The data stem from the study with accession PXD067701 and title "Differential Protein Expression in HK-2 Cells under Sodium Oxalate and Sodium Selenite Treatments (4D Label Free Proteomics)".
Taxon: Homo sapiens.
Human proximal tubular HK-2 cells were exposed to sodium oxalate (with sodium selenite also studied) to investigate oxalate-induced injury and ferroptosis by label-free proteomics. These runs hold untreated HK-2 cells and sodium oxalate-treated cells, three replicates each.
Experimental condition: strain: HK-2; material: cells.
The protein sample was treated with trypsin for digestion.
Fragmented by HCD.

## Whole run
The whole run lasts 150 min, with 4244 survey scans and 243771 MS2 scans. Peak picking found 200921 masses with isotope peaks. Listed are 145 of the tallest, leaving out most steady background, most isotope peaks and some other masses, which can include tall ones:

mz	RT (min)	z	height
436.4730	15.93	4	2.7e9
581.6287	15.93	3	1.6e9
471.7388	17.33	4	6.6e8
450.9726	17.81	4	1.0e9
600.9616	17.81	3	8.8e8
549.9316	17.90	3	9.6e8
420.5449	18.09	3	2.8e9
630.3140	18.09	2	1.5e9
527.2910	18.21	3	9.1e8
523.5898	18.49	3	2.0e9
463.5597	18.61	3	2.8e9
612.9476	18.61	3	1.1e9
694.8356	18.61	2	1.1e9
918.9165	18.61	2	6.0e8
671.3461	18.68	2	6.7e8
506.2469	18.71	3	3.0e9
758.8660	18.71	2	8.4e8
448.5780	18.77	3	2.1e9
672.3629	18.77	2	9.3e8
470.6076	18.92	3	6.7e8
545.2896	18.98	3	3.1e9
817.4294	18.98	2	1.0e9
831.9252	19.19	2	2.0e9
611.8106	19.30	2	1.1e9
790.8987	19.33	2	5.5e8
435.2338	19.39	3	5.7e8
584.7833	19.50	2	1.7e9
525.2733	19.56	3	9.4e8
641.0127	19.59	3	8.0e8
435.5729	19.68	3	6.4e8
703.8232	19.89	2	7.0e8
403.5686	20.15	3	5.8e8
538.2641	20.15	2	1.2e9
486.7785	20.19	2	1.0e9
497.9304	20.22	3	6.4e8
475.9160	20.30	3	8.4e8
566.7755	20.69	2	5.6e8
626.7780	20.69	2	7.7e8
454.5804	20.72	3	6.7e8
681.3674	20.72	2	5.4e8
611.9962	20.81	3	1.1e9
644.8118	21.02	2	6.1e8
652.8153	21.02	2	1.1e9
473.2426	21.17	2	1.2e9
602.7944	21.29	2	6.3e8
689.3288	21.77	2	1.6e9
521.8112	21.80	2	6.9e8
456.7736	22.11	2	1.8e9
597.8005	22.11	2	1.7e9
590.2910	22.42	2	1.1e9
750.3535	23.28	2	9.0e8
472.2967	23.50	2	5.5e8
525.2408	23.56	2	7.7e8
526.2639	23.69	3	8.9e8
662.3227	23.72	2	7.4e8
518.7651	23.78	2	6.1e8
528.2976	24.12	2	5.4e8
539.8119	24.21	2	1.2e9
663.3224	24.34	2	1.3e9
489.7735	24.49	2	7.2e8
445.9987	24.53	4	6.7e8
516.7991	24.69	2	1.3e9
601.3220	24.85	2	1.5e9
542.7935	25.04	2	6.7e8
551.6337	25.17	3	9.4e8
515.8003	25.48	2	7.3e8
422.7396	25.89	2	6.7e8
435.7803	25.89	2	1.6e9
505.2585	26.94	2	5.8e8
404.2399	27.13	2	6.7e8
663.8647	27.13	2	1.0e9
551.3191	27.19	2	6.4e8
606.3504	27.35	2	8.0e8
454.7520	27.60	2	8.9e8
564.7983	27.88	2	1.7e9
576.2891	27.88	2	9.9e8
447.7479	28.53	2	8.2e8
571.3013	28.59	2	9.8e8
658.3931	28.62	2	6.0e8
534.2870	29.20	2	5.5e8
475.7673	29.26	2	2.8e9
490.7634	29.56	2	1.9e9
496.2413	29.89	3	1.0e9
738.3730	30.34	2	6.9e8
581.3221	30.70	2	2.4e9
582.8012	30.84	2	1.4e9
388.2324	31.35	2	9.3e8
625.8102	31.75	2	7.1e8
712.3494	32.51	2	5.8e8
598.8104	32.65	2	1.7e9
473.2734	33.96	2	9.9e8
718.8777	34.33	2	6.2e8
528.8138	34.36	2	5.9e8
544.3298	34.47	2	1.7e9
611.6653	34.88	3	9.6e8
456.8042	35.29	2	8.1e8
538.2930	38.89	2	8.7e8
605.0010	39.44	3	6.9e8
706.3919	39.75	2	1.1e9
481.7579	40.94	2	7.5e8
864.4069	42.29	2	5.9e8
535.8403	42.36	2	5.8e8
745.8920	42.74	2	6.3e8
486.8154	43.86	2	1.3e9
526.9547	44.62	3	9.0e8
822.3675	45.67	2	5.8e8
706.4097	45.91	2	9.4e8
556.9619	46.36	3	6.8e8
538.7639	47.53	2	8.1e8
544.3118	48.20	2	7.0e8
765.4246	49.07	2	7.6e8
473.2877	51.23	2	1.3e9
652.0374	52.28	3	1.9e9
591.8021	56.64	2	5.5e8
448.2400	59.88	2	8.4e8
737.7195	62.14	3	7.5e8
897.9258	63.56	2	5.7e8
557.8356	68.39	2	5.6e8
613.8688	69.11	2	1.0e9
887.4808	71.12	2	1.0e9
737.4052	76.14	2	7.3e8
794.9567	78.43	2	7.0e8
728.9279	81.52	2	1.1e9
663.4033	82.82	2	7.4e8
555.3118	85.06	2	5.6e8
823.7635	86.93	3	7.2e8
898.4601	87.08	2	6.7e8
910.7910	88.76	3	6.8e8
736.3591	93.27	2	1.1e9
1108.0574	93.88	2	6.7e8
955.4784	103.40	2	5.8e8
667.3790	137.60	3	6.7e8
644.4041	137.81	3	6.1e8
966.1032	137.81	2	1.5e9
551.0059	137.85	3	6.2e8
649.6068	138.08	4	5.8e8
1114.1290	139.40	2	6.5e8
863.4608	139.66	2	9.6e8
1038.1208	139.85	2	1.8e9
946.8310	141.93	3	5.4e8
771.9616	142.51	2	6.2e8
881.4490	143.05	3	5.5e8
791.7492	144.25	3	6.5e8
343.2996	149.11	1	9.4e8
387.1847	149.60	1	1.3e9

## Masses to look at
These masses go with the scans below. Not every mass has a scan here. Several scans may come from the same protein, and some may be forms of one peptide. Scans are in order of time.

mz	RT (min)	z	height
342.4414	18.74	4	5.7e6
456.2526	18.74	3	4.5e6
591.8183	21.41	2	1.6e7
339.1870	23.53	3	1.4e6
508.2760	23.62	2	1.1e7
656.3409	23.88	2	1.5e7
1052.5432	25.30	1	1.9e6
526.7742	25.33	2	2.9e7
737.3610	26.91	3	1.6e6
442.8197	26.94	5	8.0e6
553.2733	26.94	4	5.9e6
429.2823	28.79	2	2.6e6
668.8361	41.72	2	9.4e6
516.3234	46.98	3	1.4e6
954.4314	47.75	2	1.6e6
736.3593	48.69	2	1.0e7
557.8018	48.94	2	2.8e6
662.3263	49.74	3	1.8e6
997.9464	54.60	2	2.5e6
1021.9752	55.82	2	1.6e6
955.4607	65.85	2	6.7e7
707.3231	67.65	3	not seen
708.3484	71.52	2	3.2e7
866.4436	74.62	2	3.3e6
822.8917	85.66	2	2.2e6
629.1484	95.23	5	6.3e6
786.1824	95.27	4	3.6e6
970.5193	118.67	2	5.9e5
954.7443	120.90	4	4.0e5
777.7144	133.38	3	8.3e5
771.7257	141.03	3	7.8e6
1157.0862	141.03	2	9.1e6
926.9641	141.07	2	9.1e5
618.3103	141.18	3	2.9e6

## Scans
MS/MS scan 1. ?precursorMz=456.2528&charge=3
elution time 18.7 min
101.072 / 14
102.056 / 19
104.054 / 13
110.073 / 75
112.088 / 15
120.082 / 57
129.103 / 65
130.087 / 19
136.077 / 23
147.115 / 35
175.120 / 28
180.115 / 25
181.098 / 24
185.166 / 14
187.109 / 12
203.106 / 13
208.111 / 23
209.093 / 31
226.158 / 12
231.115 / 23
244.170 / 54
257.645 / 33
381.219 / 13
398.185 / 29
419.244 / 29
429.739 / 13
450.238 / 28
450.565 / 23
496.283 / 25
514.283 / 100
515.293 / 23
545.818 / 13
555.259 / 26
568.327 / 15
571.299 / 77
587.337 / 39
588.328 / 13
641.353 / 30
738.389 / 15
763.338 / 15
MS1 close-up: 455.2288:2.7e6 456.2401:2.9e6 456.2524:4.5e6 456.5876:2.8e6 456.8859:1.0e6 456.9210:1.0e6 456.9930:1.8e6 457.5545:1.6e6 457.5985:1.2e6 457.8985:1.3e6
Fragment assignments: 147.115 [y1 +K] | 244.170 [y2 +P] | 381.219 [y3 +H] | 641.353 [y5 +PY] | 738.389 [y6 +P] | 496.283 [y8++ +RP] | 545.818 [y9++ +V] | 129.103 [y1-H2O] | 130.087 [y1-NH3] | 226.158 [y2-H2O] | 514.283 [b4-H2O] | 257.645 [b4-H2O++] | 102.056 [a1] | 450.238 [parent-H2O+++] | 450.565 [parent-NH3+++] | 398.185 [internal PYH] | 110.073 [immonium H] | 112.088 [immonium R-NH3] | 120.082 [immonium F] | 136.077 [immonium Y]
Sequence: EFVRPPPYHPK (high)
From: Large ribosomal subunit protein mL38 (MRPL38, Q96DV4)

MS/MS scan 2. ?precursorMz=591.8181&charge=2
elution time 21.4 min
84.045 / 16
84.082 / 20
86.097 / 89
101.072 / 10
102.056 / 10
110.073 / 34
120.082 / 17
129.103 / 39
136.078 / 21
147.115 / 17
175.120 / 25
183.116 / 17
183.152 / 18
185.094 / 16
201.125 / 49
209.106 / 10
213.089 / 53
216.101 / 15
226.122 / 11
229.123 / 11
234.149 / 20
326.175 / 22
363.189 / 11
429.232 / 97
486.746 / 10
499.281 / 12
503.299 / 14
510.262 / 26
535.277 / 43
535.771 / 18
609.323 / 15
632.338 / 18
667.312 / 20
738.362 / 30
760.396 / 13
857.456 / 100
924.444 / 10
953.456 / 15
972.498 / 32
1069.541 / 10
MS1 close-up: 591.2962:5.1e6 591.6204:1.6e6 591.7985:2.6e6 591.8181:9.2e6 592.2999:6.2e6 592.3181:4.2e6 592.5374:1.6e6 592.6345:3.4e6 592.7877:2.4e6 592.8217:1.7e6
Fragment assignments: 175.120 [y1 +R] | 503.299 [y4 +SIQ] | 632.338 [y5 +E] | 760.396 [y6 +Q] | 857.456 [y7 +P] | 429.232 [y7++] | 972.498 [y8 +D] | 486.746 [y8++] | 1069.541 [y9 +P] | 535.277 [y9++] | 326.175 [b3 +LPD] | 183.152 [a2] | 183.116 [internal SI-H2O] | 185.094 [internal PD-CO] | 201.125 [internal SI] | 213.089 [internal PD] | 226.122 [internal PQ] | 84.045 [immonium E-H2O] | 86.097 [immonium L/I] | 101.072 [immonium Q] | 102.056 [immonium E]
Sequence: LPDPQESIQR (high)
From: Serotransferrin (TF, Q29443, Bos taurus), a common contaminant

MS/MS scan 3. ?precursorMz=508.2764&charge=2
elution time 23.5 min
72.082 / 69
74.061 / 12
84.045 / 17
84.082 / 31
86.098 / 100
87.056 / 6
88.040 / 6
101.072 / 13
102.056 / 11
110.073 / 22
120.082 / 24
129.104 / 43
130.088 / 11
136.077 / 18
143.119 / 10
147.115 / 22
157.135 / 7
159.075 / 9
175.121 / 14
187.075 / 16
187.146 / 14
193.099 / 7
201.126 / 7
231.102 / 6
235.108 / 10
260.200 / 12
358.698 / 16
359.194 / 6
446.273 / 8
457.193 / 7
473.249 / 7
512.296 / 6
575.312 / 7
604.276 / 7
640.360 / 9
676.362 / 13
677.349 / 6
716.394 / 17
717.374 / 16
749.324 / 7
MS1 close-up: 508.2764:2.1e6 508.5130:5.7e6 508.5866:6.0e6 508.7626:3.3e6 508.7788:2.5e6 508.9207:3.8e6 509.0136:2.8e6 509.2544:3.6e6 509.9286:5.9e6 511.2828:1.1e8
Fragment assignments: 175.121 [y1 +R] | 512.296 [y4 +SHL] | 640.360 [y5 +Q] | 88.040 [a1] | 235.108 [a2] | 84.045 [immonium Q-NH3] | 86.098 [immonium L/I] | 101.072 [immonium Q] | 110.073 [immonium H] | 120.082 [immonium F]
Sequence: DFIQSHLR (very low); DFIQSHIR (very low); EGLPTEEIK (very low)
From: Cytoplasmic dynein 1 light intermediate chain 2 (DYNC1LI2, O43237) (or a close relative), if the peptide is right

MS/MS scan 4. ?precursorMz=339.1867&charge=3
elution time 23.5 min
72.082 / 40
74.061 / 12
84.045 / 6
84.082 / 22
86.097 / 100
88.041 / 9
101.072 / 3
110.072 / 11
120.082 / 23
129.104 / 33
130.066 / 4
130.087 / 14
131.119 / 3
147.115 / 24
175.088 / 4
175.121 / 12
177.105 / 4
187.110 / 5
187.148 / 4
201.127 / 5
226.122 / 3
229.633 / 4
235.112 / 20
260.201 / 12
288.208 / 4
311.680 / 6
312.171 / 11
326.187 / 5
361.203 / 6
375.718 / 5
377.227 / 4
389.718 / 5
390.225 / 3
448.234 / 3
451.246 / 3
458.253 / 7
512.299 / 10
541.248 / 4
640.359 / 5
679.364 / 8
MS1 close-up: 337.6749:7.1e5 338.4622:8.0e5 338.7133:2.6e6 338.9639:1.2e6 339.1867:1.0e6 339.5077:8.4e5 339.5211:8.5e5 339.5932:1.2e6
Fragment assignments: 175.121 [y1 +R] | 288.208 [y2 +L] | 512.299 [y4 +SH] | 640.359 [y5 +Q] | 377.227 [y6++ +I] | 311.680 [y5-H2O++] | 312.171 [y5-NH3++] | 88.041 [a1] | 235.112 [a2] | 84.045 [immonium Q-NH3] | 86.097 [immonium L/I] | 101.072 [immonium Q] | 110.072 [immonium H] | 120.082 [immonium F]
Sequence: DFIQSHLR (very low); DFIQSHIR (very low)
Mass alone cannot separate the I and L versions.
From: Cytoplasmic dynein 1 light intermediate chain 2 (DYNC1LI2, O43237) (or a close relative), if the peptide is right

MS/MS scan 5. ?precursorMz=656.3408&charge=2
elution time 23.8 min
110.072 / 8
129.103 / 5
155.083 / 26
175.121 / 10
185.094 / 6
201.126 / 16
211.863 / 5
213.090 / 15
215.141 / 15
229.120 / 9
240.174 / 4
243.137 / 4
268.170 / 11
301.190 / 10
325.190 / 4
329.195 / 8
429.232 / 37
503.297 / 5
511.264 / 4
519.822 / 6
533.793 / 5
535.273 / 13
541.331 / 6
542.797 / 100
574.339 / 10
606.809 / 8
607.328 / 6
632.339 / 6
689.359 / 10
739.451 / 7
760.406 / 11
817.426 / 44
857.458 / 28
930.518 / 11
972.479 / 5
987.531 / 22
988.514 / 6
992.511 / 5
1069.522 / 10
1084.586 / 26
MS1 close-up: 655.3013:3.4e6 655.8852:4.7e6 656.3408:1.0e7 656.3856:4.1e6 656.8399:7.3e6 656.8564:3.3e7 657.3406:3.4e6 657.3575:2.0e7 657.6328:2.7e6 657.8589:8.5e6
Against scan 2, this peptide measures about 129.05 Da heavier. The peaks in common include scan 2's y4, y5, y6, y7, y7++, y8, y9 and y9++.
Fragment assignments: 175.121 [y1 +R] | 503.297 [y4 +SIQ] | 632.339 [y5 +E] | 760.406 [y6 +Q] | 857.458 [y7 +P] | 429.232 [y7++] | 972.479 [y8 +D] | 1069.522 [y9 +P] | 535.273 [y9++] | 243.137 [b2 +EL] | 215.141 [a2]
Sequence: ELPDPQESIQR (high)
From: Serotransferrin (TF, Q29443, Bos taurus), a common contaminant

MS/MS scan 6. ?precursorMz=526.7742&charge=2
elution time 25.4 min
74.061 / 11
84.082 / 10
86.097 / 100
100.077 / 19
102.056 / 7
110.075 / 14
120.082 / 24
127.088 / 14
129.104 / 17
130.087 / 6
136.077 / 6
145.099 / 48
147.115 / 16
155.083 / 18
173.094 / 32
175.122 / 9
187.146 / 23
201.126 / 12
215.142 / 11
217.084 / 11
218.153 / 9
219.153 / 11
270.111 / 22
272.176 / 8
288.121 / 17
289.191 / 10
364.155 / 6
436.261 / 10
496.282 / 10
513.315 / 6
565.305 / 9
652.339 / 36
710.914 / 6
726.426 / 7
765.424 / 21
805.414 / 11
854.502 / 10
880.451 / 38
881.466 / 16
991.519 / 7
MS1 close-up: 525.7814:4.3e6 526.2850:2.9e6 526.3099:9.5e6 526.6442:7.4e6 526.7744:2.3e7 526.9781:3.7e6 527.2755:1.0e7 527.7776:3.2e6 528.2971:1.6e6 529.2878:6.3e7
Fragment assignments: 147.115 [y1 +K] | 218.153 [y2 +A] | 289.191 [y3 +A] | 436.261 [y4 +F] | 565.305 [y5 +E] | 652.339 [y6 +S] | 765.424 [y7 +L] | 880.451 [y8 +D] | 173.094 [b2 +AT] | 288.121 [b3 +D] | 129.104 [y1-H2O] | 130.087 [y1-NH3] | 201.126 [y2-NH3] | 155.083 [b2-H2O] | 270.111 [b3-H2O] | 145.099 [a2] | 217.084 [internal TD] | 364.155 [internal SEF] | 74.061 [immonium T] | 84.082 [immonium K-NH3] | 86.097 [immonium L/I] | 102.056 [immonium E] | 120.082 [immonium F]
Sequence: ATDLSEFAAK (high)
From: 3-ketoacyl-CoA thiolase, mitochondrial (ACAA2, P42765)

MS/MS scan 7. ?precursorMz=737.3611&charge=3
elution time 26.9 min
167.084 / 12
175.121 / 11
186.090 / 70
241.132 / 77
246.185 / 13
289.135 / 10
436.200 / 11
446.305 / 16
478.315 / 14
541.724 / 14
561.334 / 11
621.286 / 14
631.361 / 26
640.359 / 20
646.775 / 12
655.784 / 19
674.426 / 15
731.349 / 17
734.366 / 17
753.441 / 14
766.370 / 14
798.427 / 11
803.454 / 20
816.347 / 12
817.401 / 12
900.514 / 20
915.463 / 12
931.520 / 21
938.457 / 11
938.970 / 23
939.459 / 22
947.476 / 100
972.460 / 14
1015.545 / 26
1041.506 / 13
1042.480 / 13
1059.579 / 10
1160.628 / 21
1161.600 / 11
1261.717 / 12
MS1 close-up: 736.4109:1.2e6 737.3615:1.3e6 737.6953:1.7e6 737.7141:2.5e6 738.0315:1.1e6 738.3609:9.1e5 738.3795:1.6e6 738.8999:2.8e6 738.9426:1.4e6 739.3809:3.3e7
Fragment assignments: 175.121 [y1 +R] | 640.359 [y5] | 753.441 [y6 +I] | 900.514 [y7 +F] | 1015.545 [y8 +D] | 816.347 [b6] | 541.724 [b8++ +EH] | 655.784 [b10++ +LD] | 646.775 [b10-H2O++] | 731.349 [parent-H2O+++]
Sequence: EHDYRDEHLDFIQSHLR (fairly high)
From: Cytoplasmic dynein 1 light intermediate chain 2 (DYNC1LI2, O43237)
Probable co-eluting peptide: GAGM[Oxidation]PGQHGQITQQELDTVVK [z=3] - 186.090 [b3] | 246.185 [y2] | 446.305 [y4] | 561.334 [y5] | 803.454 [y7] | 931.520 [y8] | 1059.579 [y9] | 1160.628 [y10]

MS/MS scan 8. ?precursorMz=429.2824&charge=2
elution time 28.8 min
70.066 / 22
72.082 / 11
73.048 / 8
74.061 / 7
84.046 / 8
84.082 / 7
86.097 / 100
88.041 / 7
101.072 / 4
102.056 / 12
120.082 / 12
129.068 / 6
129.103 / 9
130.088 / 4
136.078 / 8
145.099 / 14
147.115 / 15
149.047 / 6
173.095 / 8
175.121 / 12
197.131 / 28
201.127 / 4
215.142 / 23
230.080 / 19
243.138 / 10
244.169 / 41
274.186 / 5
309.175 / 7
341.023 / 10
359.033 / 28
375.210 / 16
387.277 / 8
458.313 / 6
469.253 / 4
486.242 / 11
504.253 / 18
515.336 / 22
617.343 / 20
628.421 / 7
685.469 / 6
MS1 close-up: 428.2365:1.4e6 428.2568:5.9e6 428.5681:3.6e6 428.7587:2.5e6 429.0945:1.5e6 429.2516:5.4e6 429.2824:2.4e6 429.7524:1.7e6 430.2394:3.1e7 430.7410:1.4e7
Fragment assignments: nothing assigned
Sequence: no confident match

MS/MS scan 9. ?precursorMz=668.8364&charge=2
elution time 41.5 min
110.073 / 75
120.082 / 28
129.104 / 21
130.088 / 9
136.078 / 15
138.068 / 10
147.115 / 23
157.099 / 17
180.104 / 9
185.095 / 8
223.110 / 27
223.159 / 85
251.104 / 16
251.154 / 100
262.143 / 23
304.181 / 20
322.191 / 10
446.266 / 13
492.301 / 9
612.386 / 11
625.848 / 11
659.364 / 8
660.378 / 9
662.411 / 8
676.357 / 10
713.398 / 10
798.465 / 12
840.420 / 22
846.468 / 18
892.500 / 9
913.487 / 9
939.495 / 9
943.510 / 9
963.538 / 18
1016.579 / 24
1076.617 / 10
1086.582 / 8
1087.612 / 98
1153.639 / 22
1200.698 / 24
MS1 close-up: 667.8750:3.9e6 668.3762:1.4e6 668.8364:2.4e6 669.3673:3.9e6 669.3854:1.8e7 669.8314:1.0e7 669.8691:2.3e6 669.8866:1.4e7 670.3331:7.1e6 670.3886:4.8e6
Fragment assignments: 147.115 [y1 +K] | 840.420 [y8] | 939.495 [y9 +V] | 251.104 [b2 +SY] | 129.104 [y1-H2O] | 130.088 [y1-NH3] | 223.110 [a2] | 120.082 [immonium F] | 136.078 [immonium Y]
Sequence: SYFVSTMSSSIK (medium)
From: Core histone macro-H2A.1 (MACROH2A1, O75367), if the peptide is right

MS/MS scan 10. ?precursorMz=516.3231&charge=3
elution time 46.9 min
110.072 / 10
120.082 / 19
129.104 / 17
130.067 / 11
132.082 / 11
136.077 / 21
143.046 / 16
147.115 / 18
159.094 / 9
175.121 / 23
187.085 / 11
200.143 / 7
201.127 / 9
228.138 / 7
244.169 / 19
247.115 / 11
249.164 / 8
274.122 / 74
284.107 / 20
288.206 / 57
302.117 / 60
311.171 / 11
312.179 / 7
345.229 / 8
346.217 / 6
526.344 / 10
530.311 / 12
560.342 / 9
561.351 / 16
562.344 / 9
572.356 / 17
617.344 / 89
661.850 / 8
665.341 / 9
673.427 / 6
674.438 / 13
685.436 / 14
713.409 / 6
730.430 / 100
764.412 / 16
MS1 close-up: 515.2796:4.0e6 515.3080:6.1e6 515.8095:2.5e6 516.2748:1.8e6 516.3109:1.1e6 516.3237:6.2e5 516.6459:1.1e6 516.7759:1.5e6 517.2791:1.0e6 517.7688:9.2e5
Fragment assignments: 147.115 [y1 +K] | 526.344 [b5] | 129.104 [y1-H2O] | 110.072 [immonium H]
Sequence: KGQIVPTELALHLK (low)
From: BLOC-2 complex member HPS3 (HPS3, Q969F9), if the peptide is right

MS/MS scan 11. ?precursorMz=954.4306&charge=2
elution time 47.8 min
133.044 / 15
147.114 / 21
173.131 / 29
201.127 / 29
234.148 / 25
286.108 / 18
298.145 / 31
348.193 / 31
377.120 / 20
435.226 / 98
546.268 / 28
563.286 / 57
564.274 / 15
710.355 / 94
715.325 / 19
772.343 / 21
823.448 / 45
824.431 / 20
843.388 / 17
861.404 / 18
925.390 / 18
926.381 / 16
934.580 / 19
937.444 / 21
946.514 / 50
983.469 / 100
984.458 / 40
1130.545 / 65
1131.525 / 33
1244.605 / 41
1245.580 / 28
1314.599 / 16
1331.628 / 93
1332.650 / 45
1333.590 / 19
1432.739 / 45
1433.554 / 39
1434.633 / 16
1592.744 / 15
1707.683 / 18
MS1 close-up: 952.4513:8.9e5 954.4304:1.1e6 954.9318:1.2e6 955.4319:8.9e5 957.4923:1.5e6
Fragment assignments: 147.114 [y1 +K] | 234.148 [y2 +S] | 348.193 [y3 +N] | 435.226 [y4 +S] | 563.286 [y5 +Q] | 710.355 [y6 +F] | 823.448 [y7 +L] | 983.469 [y8 +C[Carbamidomethyl]] | 1130.545 [y9 +F] | 1244.605 [y10 +N] | 1331.628 [y11 +S] | 201.127 [b2 +VT] | 925.390 [b8] | 546.268 [y5-NH3] | 1314.599 [y11-NH3] | 298.145 [b3-H2O] | 173.131 [a2] | 377.120 [internal TDC[Carbamidomethyl]] | 133.044 [immonium C(cam)]
Sequence: VTDC[Carbamidomethyl]TSNFC[Carbamidomethyl]LFQSNSK (high)
From: Serotransferrin (TF, Q29443, Bos taurus), a common contaminant

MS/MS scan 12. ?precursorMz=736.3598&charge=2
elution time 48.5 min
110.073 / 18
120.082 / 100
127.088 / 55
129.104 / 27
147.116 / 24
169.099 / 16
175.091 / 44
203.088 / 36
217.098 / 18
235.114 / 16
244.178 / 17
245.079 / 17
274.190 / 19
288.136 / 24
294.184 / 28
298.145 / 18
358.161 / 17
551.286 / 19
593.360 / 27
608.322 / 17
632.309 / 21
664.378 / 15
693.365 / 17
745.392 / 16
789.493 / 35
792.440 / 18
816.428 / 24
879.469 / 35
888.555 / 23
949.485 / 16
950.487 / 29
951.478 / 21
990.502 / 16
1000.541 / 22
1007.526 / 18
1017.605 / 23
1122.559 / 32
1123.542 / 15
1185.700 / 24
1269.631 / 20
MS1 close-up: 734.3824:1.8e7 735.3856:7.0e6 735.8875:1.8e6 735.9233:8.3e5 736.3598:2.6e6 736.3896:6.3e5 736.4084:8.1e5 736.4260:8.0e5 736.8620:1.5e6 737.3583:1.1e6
Fragment assignments: 147.116 [y1 +K] | 294.184 [y2 +F] | 551.286 [y4 +QE] | 664.378 [y5 +I] | 792.440 [y6 +Q] | 879.469 [y7 +S] | 1007.526 [y8 +Q] | 1122.559 [y9 +D] | 1269.631 [y10 +F] | 203.088 [b2 +AM] | 129.104 [y1-H2O] | 990.502 [y8-NH3] | 175.091 [a2] | 120.082 [immonium F]
Sequence: AMFDQSQIQEFK (high)
From: Myosin regulatory light chain 12A (MYL12A, P19105) (or a close relative)

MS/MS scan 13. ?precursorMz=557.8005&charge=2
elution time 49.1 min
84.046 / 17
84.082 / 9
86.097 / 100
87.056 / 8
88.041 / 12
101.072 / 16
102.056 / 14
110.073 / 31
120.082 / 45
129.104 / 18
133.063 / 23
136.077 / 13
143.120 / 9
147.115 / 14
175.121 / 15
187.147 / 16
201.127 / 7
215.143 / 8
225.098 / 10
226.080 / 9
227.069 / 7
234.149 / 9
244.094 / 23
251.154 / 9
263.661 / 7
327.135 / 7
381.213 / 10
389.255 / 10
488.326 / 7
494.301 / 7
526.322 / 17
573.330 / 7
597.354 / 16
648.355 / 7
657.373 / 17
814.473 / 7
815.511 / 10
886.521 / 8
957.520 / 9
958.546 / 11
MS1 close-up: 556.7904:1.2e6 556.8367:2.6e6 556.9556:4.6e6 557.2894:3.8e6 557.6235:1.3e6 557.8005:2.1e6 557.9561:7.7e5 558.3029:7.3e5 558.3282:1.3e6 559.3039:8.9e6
Fragment assignments: 147.115 [y1 +K] | 234.149 [y2 +S] | 381.213 [y3 +F] | 494.301 [y4 +L] | 657.373 [y5 +Y] | 244.094 [b2 +EN] | 129.104 [y1-H2O] | 226.080 [b2-H2O] | 227.069 [b2-NH3] | 327.135 [b3-H2O] | 102.056 [a1] | 187.147 [internal TI-CO] | 215.143 [internal TI] | 84.046 [immonium E-H2O] | 84.082 [immonium K-NH3] | 86.097 [immonium L/I] | 87.056 [immonium N] | 120.082 [immonium F] | 136.077 [immonium Y]
Sequence: ENTIYLFSK (high)
From: Methylcrotonoyl-CoA carboxylase subunit alpha, mitochondrial (MCCC1, Q96RQ3)

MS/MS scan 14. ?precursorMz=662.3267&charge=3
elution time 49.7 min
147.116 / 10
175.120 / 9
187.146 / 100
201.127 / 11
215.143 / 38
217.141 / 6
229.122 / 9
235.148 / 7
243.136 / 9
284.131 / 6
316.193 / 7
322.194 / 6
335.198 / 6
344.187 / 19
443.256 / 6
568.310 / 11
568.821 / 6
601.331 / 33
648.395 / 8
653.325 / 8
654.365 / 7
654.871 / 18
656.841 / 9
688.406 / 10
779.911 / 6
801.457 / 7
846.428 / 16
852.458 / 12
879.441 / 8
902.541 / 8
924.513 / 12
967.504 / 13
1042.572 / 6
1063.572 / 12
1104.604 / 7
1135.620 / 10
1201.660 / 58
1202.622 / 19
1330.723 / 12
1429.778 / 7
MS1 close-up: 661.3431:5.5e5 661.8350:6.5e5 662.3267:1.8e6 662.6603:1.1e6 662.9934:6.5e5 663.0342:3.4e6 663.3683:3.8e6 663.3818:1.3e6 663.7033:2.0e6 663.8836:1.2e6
Fragment assignments: 147.116 [y1 +K] | 335.198 [y3 +ST] | 648.395 [y6 +TVL] | 967.504 [y9 +DGF] | 1135.620 [y11 +PA] | 568.310 [y11++] | 316.193 [y6-NH3++]
Sequence: SADSTTEGTPADGFTVLSTK (low)
From: Core histone macro-H2A.1 (MACROH2A1, O75367), if the peptide is right

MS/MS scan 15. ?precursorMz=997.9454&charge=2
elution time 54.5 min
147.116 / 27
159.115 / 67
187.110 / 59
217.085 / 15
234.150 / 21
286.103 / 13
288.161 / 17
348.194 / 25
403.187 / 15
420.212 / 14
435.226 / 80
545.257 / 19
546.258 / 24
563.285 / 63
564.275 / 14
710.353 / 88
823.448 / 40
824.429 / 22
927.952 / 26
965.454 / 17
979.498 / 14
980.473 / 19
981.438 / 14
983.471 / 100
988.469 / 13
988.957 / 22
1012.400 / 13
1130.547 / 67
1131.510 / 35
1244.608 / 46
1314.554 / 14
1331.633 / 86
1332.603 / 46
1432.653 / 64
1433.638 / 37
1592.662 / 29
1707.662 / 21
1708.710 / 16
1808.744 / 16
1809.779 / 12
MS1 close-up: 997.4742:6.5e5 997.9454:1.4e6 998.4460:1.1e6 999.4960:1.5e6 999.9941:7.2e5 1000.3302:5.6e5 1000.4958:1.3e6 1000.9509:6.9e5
Compared with scan 11, the neutral mass is about 87.03 Da heavier. The peaks in common include that scan's y4, y5, y6, y7, y8, y9, y10 and y11. Moved by the same mass: scan 11's b2 to 288.161 (b3 here), b8 to 1012.400 (b9 here).
Fragment assignments: 147.116 [y1 +K] | 234.150 [y2 +S] | 348.194 [y3 +N] | 435.226 [y4 +S] | 563.285 [y5 +Q] | 710.353 [y6 +F] | 823.448 [y7 +L] | 983.471 [y8 +C[Carbamidomethyl]] | 1130.547 [y9 +F] | 1244.608 [y10 +N] | 1331.633 [y11 +S] | 1432.653 [y12 +T] | 1592.662 [y13 +C[Carbamidomethyl]] | 1808.744 [y15 +TD] | 187.110 [b2 +SV] | 288.161 [b3 +T] | 403.187 [b4 +D] | 1012.400 [b9] | 545.257 [y5-H2O] | 546.258 [y5-NH3] | 965.454 [y8-H2O] | 1314.554 [y11-NH3] | 159.115 [a2] | 988.957 [parent-H2O++] | 217.085 [internal TD]
Sequence: SVTDC[Carbamidomethyl]TSNFC[Carbamidomethyl]LFQSNSK (high)
From: Serotransferrin (TF, Q29443, Bos taurus), a common contaminant

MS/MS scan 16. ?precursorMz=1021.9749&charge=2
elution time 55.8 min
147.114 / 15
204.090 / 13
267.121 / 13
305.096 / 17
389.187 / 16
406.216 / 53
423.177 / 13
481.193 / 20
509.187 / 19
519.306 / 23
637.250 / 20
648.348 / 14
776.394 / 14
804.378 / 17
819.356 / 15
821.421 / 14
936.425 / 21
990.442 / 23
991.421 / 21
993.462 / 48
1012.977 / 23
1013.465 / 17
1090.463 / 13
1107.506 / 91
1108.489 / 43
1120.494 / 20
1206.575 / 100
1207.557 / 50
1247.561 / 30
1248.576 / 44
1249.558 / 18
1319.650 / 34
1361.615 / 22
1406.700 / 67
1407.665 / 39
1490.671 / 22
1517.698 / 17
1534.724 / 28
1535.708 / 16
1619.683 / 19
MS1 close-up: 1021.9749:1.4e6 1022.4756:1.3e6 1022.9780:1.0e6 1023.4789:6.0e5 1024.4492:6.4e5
Fragment assignments: 147.114 [y1 +K] | 406.216 [y3 +C[Carbamidomethyl]V] | 519.306 [y4 +I] | 648.348 [y5 +E] | 776.394 [y6 +Q] | 993.462 [y8 +GC[Carbamidomethyl]] | 1206.575 [y10 +VN] | 1319.650 [y11 +I] | 1406.700 [y12 +S] | 1534.724 [y13 +Q] | 305.096 [b3 +C[Carbamidomethyl]GS] | 509.187 [b5 +GF] | 637.250 [b6 +Q] | 936.425 [b9 +SIV] | 1107.506 [b11 +NG] | 389.187 [y3-NH3] | 1517.698 [y13-NH3] | 819.356 [b8-H2O] | 1090.463 [b11-NH3] | 1619.683 [b15-H2O] | 481.193 [a5] | 1012.977 [parent-H2O++] | 1013.465 [parent-NH3++]
Sequence: C[Carbamidomethyl]GSGFQSIVNGC[Carbamidomethyl]QEIC[Carbamidomethyl]VK (high)
From: 3-ketoacyl-CoA thiolase, mitochondrial (ACAA2, P42765)

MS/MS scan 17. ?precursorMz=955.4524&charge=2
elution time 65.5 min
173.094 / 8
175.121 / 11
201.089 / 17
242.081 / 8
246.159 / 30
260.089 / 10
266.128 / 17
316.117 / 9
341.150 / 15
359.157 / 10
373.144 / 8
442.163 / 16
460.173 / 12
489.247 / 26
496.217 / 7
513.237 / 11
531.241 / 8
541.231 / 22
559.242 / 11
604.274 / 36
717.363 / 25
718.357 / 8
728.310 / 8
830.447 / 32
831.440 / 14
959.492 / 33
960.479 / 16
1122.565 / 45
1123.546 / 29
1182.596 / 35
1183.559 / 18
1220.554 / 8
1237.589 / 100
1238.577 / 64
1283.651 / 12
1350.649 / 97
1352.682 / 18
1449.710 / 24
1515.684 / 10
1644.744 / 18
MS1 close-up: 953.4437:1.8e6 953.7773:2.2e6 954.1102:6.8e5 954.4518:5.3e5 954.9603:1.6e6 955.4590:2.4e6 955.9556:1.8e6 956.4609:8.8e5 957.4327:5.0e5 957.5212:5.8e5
Fragment assignments: 175.121 [y1 +R] | 1182.596 [y10] | 1283.651 [y11 +T] | 1515.684 [y13 +TM] | 1644.744 [y14 +E] | 266.128 [b2 +HQ] | 496.217 [b4 +ET] | 728.310 [b6 +MT]
Sequence: HQETMTPAGLSFFQC[Carbamidomethyl]R (fairly high)
From: Large ribosomal subunit protein mL38 (MRPL38, Q96DV4)
Probable co-eluting peptide: AEDGSVIDYELIDQDAR [z=2] - 201.089 [b2] | 246.159 [y2] | 316.117 [b3] | 460.173 [b5] | 489.247 [y4] | 559.242 [b6] | 604.274 [y5] | 717.363 [y6] | 830.447 [y7] | 959.492 [y8]

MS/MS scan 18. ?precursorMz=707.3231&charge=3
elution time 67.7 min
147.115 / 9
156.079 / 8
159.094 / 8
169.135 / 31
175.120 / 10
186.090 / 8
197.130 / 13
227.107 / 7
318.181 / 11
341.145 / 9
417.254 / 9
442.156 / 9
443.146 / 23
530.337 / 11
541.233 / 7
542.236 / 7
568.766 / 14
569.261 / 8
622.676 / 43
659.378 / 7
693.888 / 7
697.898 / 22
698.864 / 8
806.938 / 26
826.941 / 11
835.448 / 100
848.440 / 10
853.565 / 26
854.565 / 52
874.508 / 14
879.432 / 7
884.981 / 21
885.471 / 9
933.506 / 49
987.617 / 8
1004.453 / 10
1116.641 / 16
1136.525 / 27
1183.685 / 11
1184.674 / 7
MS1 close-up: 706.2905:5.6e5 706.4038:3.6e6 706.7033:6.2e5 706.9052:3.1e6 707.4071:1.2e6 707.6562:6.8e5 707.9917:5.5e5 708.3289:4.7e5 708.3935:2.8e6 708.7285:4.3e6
Fragment assignments: 147.115 [y1 +K] | 879.432 [y8] | 1136.525 [y10 +PC[Carbamidomethyl]] | 568.766 [y10++] | 186.090 [b2 +AN]
Sequence: ANFFSASC[Carbamidomethyl]VPC[Carbamidomethyl]ADQSSFPK (low)
From: Serotransferrin (TF, Q29443, Bos taurus), a common contaminant, if the peptide is right

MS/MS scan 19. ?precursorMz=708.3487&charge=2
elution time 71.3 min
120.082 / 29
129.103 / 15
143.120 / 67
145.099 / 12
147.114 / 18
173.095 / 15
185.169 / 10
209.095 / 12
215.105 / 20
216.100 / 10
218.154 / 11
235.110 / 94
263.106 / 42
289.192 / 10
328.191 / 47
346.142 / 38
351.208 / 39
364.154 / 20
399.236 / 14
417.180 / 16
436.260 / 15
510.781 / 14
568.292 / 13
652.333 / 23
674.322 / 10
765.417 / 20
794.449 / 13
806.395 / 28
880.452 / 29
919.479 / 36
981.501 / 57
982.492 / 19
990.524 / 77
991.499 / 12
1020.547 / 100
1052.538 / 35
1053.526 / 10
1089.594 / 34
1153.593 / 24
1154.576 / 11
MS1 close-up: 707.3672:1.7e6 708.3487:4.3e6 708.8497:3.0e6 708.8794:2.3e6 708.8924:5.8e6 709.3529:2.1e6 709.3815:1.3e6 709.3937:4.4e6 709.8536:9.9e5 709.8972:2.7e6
Compared with scan 6, the neutral mass is about 363.15 Da heavier. Recurring here: scan 6's y1, y2, y3, y4, y6, y7 and y8.
Fragment assignments: 147.114 [y1 +K] | 218.154 [y2 +A] | 289.192 [y3 +A] | 436.260 [y4 +F] | 652.333 [y6 +SE] | 765.417 [y7 +L] | 880.452 [y8 +D] | 981.501 [y9 +T] | 1052.538 [y10 +A] | 1153.593 [y11 +T] | 263.106 [b2 +DF] | 364.154 [b3 +T] | 129.103 [y1-H2O] | 568.292 [y11-H2O++] | 346.142 [b3-H2O] | 417.180 [b4-H2O] | 235.110 [a2] | 145.099 [internal TA-CO] | 173.095 [internal TA] | 120.082 [immonium F]
Sequence: DFTATDLSEFAAK (high)
From: 3-ketoacyl-CoA thiolase, mitochondrial (ACAA2, P42765)

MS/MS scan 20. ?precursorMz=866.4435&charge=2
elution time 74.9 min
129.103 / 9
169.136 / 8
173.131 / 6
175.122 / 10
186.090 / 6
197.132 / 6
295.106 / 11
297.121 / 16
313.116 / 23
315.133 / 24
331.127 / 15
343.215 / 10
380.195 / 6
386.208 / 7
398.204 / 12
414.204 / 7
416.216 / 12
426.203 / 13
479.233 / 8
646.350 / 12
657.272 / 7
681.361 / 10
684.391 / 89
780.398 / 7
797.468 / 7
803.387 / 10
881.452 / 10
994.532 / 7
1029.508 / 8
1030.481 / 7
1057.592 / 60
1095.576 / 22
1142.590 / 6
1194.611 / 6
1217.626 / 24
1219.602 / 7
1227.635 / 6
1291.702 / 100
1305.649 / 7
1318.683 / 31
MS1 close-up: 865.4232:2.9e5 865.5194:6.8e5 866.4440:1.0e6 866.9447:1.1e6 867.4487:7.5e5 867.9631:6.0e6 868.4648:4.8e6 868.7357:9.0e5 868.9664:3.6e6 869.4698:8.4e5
Fragment assignments: 175.122 [y1 +R] | 343.215 [y3 +PA] | 684.391 [y6 +PPF] | 797.468 [y7 +L] | 1057.592 [y9 +PY] | 1217.626 [y10 +C[Carbamidomethyl]] | 1318.683 [y11 +T] | 315.133 [b3 +EGQ] | 414.204 [b4 +V] | 297.121 [b3-H2O] | 657.272 [b6-H2O] | 1030.481 [b9-H2O] | 386.208 [a4] | 186.090 [internal GQ]
Sequence: EGQVTC[Carbamidomethyl]PYLPPFPAR (high)
From: Large ribosomal subunit protein mL38 (MRPL38, Q96DV4)

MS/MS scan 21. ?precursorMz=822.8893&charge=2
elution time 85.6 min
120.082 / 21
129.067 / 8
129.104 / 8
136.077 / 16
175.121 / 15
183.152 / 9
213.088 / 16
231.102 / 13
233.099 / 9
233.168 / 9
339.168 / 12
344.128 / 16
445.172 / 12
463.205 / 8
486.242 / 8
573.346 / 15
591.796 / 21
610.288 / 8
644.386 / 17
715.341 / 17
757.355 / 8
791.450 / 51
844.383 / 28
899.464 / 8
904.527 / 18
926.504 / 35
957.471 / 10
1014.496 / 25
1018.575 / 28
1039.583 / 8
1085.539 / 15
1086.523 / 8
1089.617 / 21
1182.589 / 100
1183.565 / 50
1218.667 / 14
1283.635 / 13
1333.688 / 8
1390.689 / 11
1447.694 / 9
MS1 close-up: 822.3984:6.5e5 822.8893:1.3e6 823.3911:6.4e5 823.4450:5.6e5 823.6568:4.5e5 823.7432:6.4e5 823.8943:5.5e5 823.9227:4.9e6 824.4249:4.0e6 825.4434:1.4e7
Against scan 17, the neutral mass is about 265.13 Da lighter. Shared peaks include scan 17's y1, y10 and y11.
Fragment assignments: 175.121 [y1 +R] | 463.205 [y3 +QC[Carbamidomethyl]] | 610.288 [y4 +F] | 757.355 [y5 +F] | 844.383 [y6 +S] | 957.471 [y7 +L] | 1014.496 [y8 +G] | 1085.539 [y9 +A] | 1182.589 [y10 +P] | 591.796 [y10++] | 1283.635 [y11 +T] | 231.102 [b2 +ET] | 213.088 [b2-H2O] | 344.128 [b3-H2O] | 445.172 [b4-H2O] | 129.067 [internal AG] | 233.099 [internal TM] | 120.082 [immonium F]
Sequence: ETMTPAGLSFFQC[Carbamidomethyl]R (high)
From: Large ribosomal subunit protein mL38 (MRPL38, Q96DV4)

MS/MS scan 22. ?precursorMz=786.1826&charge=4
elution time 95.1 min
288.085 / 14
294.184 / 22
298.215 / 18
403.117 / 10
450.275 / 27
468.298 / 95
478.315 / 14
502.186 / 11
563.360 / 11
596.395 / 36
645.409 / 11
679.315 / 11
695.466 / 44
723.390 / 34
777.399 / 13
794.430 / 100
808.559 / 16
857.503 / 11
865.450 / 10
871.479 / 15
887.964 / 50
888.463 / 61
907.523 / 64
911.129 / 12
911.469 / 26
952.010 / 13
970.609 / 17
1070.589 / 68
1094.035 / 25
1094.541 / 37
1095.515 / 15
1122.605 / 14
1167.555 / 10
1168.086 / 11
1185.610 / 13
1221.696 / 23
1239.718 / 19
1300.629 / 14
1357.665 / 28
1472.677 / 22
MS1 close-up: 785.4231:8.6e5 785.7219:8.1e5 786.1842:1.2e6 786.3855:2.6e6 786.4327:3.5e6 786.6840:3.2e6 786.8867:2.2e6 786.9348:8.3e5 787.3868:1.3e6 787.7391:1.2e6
Fragment assignments: 468.298 [y4] | 596.395 [y5 +K] | 695.466 [y6 +V] | 808.559 [y7 +I] | 478.315 [y8++ +F] | 887.964 [y15++] | 952.010 [y16++ +K] | 865.450 [y22+++] | 911.129 [y23+++ +H] | 298.215 [b3 +IAI] | 1094.035 [b19++] | 1167.555 [b20++ +F] | 1357.665 [y23-NH3++] | 1122.605 [b10-H2O] | 1221.696 [b11-H2O] | 294.184 [internal PPV] | 888.463 [y15++ 13C] | 911.469 [y23+++ 13C] | 1094.541 [b19++ 13C]
Sequence: IAILHENFTTVKPEDAYEDFIVKPPVR (fairly high)
From: Cytoplasmic dynein 1 light intermediate chain 2 (DYNC1LI2, O43237)

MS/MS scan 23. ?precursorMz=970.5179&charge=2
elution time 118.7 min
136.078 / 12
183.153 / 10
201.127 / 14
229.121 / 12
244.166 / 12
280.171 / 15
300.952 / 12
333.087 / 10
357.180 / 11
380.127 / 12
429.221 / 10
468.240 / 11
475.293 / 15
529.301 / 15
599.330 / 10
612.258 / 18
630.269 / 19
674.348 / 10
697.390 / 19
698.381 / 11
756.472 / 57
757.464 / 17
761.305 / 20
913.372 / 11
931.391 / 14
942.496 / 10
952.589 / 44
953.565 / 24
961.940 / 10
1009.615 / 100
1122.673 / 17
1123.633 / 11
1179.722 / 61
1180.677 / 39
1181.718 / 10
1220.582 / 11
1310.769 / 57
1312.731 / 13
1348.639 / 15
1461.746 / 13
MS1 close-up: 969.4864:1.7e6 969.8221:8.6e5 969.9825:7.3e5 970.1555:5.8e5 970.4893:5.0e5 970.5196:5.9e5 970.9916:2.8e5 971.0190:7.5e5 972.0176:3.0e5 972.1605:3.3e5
Fragment assignments: 475.293 [y5] | 756.472 [y8 +PAI] | 952.589 [y10 +PV] | 1009.615 [y11 +G] | 1179.722 [y13 +GI] | 1310.769 [y14 +M] | 333.087 [b3 +GC[Carbamidomethyl]D] | 630.269 [b6 +PSI] | 761.305 [b7 +M] | 612.258 [b6-H2O] | 201.127 [internal SI] | 429.221 [internal PSIM] | 599.330 [internal PSIMGI]
Sequence: GC[Carbamidomethyl]DPSIMGIGPVPAISGALK (fairly high)
From: 3-ketoacyl-CoA thiolase, mitochondrial (ACAA2, P42765)

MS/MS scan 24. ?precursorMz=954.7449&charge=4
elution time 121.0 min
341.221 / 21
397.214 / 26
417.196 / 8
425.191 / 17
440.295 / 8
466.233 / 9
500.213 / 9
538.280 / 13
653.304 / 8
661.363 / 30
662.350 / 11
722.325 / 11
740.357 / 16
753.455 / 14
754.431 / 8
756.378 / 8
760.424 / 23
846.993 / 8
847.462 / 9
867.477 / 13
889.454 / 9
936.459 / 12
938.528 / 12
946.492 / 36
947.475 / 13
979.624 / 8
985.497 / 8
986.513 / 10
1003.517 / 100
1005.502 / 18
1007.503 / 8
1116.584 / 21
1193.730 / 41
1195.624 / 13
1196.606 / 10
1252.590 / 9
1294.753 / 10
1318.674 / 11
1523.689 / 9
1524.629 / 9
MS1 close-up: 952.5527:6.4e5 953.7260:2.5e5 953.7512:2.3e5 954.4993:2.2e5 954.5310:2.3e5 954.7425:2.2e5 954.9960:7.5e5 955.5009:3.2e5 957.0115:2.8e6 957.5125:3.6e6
Fragment assignments: 661.363 [y6] | 760.424 [y7 +V] | 889.454 [y8 +E] | 946.492 [y9 +G] | 1003.517 [y10 +G] | 1116.584 [y11 +I] | 341.221 [b3 +LQV] | 440.295 [b4 +V] | 867.477 [b8] | 938.528 [b9 +A] | 1195.624 [b23++] | 985.497 [y10-H2O]
Sequence: LQVVQADIASIDSDAVVHPTNTDFYIGGEVGNTLEK (fairly high)
From: Core histone macro-H2A.1 (MACROH2A1, O75367)

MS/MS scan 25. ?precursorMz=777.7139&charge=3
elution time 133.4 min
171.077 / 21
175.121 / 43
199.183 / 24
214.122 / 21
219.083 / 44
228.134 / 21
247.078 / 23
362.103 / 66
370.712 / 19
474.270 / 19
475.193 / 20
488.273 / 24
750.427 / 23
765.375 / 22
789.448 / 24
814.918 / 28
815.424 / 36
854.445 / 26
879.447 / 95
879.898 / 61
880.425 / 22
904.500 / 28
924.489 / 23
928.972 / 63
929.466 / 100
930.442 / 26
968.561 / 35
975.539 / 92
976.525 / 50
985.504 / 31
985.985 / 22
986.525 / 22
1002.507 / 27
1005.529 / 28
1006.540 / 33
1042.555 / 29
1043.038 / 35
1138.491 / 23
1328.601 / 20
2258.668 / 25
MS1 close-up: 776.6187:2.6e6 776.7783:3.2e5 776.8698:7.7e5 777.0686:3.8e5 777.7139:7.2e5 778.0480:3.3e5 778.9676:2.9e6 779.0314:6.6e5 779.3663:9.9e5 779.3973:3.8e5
Fragment assignments: 175.121 [y1 +R] | 474.270 [y4 +AVE] | 750.427 [y6 +YL] | 975.539 [y8 +PQ] | 488.273 [y8++] | 765.375 [y13++] | 814.918 [y14++ +V] | 879.447 [y15++ +E] | 928.972 [y16++ +V] | 985.504 [y17++ +L] | 1043.038 [y18++ +D] | 247.078 [b2 +DM] | 362.103 [b3 +D] | 475.193 [b4 +L] | 1138.491 [b10] | 219.083 [a2] | 815.424 [y14++ 13C] | 929.466 [y16++ 13C]
Sequence: DMDLVEVNEAFAPQYLAVER with a sodium ion in place of a proton (+21.982 Da) (unlocalised) (fairly high)
From: 3-ketoacyl-CoA thiolase, mitochondrial (ACAA2, P42765)

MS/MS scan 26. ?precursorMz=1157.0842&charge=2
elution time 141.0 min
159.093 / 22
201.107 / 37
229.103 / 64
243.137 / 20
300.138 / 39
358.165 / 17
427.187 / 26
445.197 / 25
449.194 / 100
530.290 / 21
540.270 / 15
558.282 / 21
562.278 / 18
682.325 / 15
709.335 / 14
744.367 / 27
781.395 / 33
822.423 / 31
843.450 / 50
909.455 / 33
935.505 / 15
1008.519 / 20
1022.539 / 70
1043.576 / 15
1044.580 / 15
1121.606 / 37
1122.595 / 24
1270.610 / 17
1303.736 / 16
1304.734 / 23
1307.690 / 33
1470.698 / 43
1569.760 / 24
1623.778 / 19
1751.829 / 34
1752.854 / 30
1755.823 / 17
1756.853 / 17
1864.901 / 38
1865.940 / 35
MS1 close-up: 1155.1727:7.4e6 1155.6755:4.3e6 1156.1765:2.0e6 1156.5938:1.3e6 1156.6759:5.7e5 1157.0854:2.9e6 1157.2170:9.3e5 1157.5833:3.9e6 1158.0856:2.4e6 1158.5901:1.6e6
Fragment assignments: 449.194 [y4] | 562.278 [y5 +L] | 1270.610 [y11] | 1470.698 [y13 +SL] | 1569.760 [y14 +V] | 1755.823 [y15 +W] | 243.137 [b2 +LE] | 358.165 [b3 +D] | 445.197 [b4 +S] | 558.282 [b5 +L] | 744.367 [b6 +W] | 1623.778 [b14] | 1751.829 [b15 +Q] | 909.455 [y8-NH3] | 427.187 [b4-H2O] | 540.270 [b5-H2O] | 530.290 [a5] | 300.138 [internal PMA] | 159.093 [immonium W]
Sequence: LEDSLWVSLTDQHVQLPMAM (high)
From: 3-ketoacyl-CoA thiolase, mitochondrial (ACAA2, P42765)

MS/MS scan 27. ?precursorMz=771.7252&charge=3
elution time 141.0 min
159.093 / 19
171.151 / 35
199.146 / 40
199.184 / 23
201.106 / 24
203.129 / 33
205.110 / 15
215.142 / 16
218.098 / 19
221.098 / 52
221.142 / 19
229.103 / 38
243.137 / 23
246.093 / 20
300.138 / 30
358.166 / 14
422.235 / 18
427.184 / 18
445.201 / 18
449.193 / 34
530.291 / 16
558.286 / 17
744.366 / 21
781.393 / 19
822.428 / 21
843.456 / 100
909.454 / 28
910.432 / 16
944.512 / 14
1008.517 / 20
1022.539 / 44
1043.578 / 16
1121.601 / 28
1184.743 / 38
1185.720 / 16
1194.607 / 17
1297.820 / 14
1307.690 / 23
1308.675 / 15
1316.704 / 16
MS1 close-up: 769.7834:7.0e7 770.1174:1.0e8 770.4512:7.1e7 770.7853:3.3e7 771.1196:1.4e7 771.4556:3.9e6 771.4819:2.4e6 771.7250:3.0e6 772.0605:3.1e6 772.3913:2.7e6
Same neutral mass as scan 26, at another charge and at about the same time. Recurring here: that scan's b2, b3, b4, b5, b6 and y4.
Fragment assignments: 221.098 [y2 +AM] | 449.193 [y4 +PM] | 243.137 [b2 +LE] | 358.166 [b3 +D] | 445.201 [b4 +S] | 558.286 [b5 +L] | 744.366 [b6 +W] | 909.454 [y8-NH3] | 427.184 [b4-H2O] | 215.142 [a2] | 530.291 [a5] | 159.093 [immonium W]
Sequence: LEDSLWVSLTDQHVQLPMAM (fairly high)
From: 3-ketoacyl-CoA thiolase, mitochondrial (ACAA2, P42765)

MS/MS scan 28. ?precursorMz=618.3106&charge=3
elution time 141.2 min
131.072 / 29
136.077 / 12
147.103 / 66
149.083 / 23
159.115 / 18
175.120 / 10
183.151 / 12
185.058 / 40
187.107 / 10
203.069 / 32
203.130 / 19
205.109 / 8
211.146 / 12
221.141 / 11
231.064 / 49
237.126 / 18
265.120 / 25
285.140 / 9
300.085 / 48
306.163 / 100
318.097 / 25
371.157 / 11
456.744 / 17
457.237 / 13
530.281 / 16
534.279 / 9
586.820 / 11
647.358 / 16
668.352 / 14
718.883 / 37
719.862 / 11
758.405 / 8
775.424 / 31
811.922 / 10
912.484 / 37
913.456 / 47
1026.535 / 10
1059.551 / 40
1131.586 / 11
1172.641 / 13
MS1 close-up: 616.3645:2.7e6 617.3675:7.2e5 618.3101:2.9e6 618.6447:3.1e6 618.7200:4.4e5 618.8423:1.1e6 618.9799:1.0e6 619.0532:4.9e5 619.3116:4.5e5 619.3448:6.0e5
Fragment assignments: 175.120 [y1 +R] | 306.163 [y2 +M] | 534.279 [y4 +LD] | 647.358 [y5 +L] | 775.424 [y6 +Q] | 912.484 [y7 +H] | 456.744 [y7++] | 1059.551 [y8 +F] | 530.281 [y8++] | 1172.641 [y9 +I] | 586.820 [y9++] | 668.352 [y10++ +Y] | 718.883 [y11++ +T] | 811.922 [y13++ +SV] | 231.064 [b2 +DD] | 318.097 [b3 +S] | 758.405 [y6-NH3] | 300.085 [b3-H2O] | 203.069 [a2] | 237.126 [internal TY-CO] | 265.120 [internal TY] | 285.140 [internal FH] | 136.077 [immonium Y]
Sequence: DDSVTYIFHQLLDMR (high)
From: Large ribosomal subunit protein mL38 (MRPL38, Q96DV4)

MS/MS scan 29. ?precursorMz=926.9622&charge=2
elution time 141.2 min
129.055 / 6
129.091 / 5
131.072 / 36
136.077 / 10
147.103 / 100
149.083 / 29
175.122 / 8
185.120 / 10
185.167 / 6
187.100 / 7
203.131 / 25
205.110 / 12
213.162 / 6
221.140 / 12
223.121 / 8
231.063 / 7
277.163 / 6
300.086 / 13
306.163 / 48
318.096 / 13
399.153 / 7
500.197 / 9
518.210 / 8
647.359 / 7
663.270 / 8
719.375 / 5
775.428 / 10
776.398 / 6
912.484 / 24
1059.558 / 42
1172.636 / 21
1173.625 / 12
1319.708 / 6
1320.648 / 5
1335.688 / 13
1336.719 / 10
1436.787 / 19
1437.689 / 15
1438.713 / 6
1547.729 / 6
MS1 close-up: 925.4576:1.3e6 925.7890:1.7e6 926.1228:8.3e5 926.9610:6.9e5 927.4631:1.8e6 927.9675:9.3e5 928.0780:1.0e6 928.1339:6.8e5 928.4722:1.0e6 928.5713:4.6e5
The same neutral mass as scan 28, in a different charge state and at about the same time. Shared peaks include that scan's b3, y1, y2, y5, y6, y7, y8 and y9.
Fragment assignments: 175.122 [y1 +R] | 306.163 [y2 +M] | 647.359 [y5 +LLD] | 775.428 [y6 +Q] | 912.484 [y7 +H] | 1059.558 [y8 +F] | 1172.636 [y9 +I] | 1335.688 [y10 +Y] | 231.063 [b2 +DD] | 318.096 [b3 +S] | 518.210 [b5 +VT] | 1547.729 [b13] | 300.086 [b3-H2O] | 399.153 [b4-H2O] | 500.197 [b5-H2O] | 663.270 [b6-H2O] | 136.077 [immonium Y]
Sequence: DDSVTYIFHQLLDMR (high)
From: Large ribosomal subunit protein mL38 (MRPL38, Q96DV4)

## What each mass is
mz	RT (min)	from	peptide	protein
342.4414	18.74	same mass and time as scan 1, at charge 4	EFVRPPPYHPK	MRPL38
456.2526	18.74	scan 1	EFVRPPPYHPK	MRPL38
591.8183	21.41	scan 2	LPDPQESIQR	TF of Bos taurus, a contaminant
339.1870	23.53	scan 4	DFIQSHLR (only a guess)	DYNC1LI2 (or a close relative), if the peptide is right
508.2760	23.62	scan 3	DFIQSHLR (only a guess)	DYNC1LI2 (or a close relative), if the peptide is right
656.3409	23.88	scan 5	ELPDPQESIQR	TF of Bos taurus, a contaminant
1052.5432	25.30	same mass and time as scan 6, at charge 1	ATDLSEFAAK	ACAA2
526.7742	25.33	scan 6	ATDLSEFAAK	ACAA2
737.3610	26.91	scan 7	EHDYRDEHLDFIQSHLR	DYNC1LI2
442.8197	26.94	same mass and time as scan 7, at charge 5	EHDYRDEHLDFIQSHLR	DYNC1LI2
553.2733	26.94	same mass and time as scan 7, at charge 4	EHDYRDEHLDFIQSHLR	DYNC1LI2
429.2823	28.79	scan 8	no label	-
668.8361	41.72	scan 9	SYFVSTMSSSIK (uncertain)	MACROH2A1, if the peptide is right
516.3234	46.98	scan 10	KGQIVPTELALHLK (uncertain)	HPS3, if the peptide is right
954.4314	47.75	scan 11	VTDC[Carbamidomethyl]TSNFC[Carbamidomethyl]LFQSNSK	TF of Bos taurus, a contaminant
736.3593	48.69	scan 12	AMFDQSQIQEFK	MYL12A (or a close relative)
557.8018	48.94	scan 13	ENTIYLFSK	MCCC1
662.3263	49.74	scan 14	SADSTTEGTPADGFTVLSTK (uncertain)	MACROH2A1, if the peptide is right
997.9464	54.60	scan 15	SVTDC[Carbamidomethyl]TSNFC[Carbamidomethyl]LFQSNSK	TF of Bos taurus, a contaminant
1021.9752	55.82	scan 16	C[Carbamidomethyl]GSGFQSIVNGC[Carbamidomethyl]QEIC[Carbamidomethyl]VK	ACAA2
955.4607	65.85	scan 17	HQETMTPAGLSFFQC[Carbamidomethyl]R	MRPL38
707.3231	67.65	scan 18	ANFFSASC[Carbamidomethyl]VPC[Carbamidomethyl]ADQSSFPK (uncertain)	TF of Bos taurus, a contaminant, if the peptide is right
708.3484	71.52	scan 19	DFTATDLSEFAAK	ACAA2
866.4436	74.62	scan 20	EGQVTC[Carbamidomethyl]PYLPPFPAR	MRPL38
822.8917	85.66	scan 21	ETMTPAGLSFFQC[Carbamidomethyl]R	MRPL38
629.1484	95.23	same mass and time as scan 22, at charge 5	IAILHENFTTVKPEDAYEDFIVKPPVR	DYNC1LI2
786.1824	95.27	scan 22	IAILHENFTTVKPEDAYEDFIVKPPVR	DYNC1LI2
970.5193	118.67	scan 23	GC[Carbamidomethyl]DPSIMGIGPVPAISGALK	ACAA2
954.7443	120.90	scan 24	LQVVQADIASIDSDAVVHPTNTDFYIGGEVGNTLEK	MACROH2A1
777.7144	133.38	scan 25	DMDLVEVNEAFAPQYLAVER with a sodium ion in place of a proton (+21.982 Da) (unlocalised)	ACAA2
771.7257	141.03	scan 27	LEDSLWVSLTDQHVQLPMAM	ACAA2
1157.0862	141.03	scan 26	LEDSLWVSLTDQHVQLPMAM	ACAA2
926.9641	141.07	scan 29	DDSVTYIFHQLLDMR	MRPL38
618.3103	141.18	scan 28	DDSVTYIFHQLLDMR	MRPL38

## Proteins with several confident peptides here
- Scans 1, 17, 20, 21, 28 and 29: 5 peptides of Large ribosomal subunit protein mL38 (MRPL38, Q96DV4). These scans cover residues 247-261, 307-322, 324-338 and 343-353 of its 380 residues.
- Scans 2, 5, 11 and 15: 4 peptides of Serotransferrin (TF, Q29443, Bos taurus), a common contaminant. These scans cover residues 156-166 and 637-653 of its 704 residues. Scan 18 may belong here too.
- Scans 6, 16, 19, 23, 25, 26 and 27: 6 peptides of 3-ketoacyl-CoA thiolase, mitochondrial (ACAA2, P42765). These scans cover residues 26-38, 92-109, 144-163, 286-305 and 313-332 of its 397 residues.
- Scans 7 and 22: 2 peptides of Cytoplasmic dynein 1 light intermediate chain 2 (DYNC1LI2, O43237). These scans cover residues 243-259 and 320-346 of its 492 residues. Scans 3 and 4 may belong here too.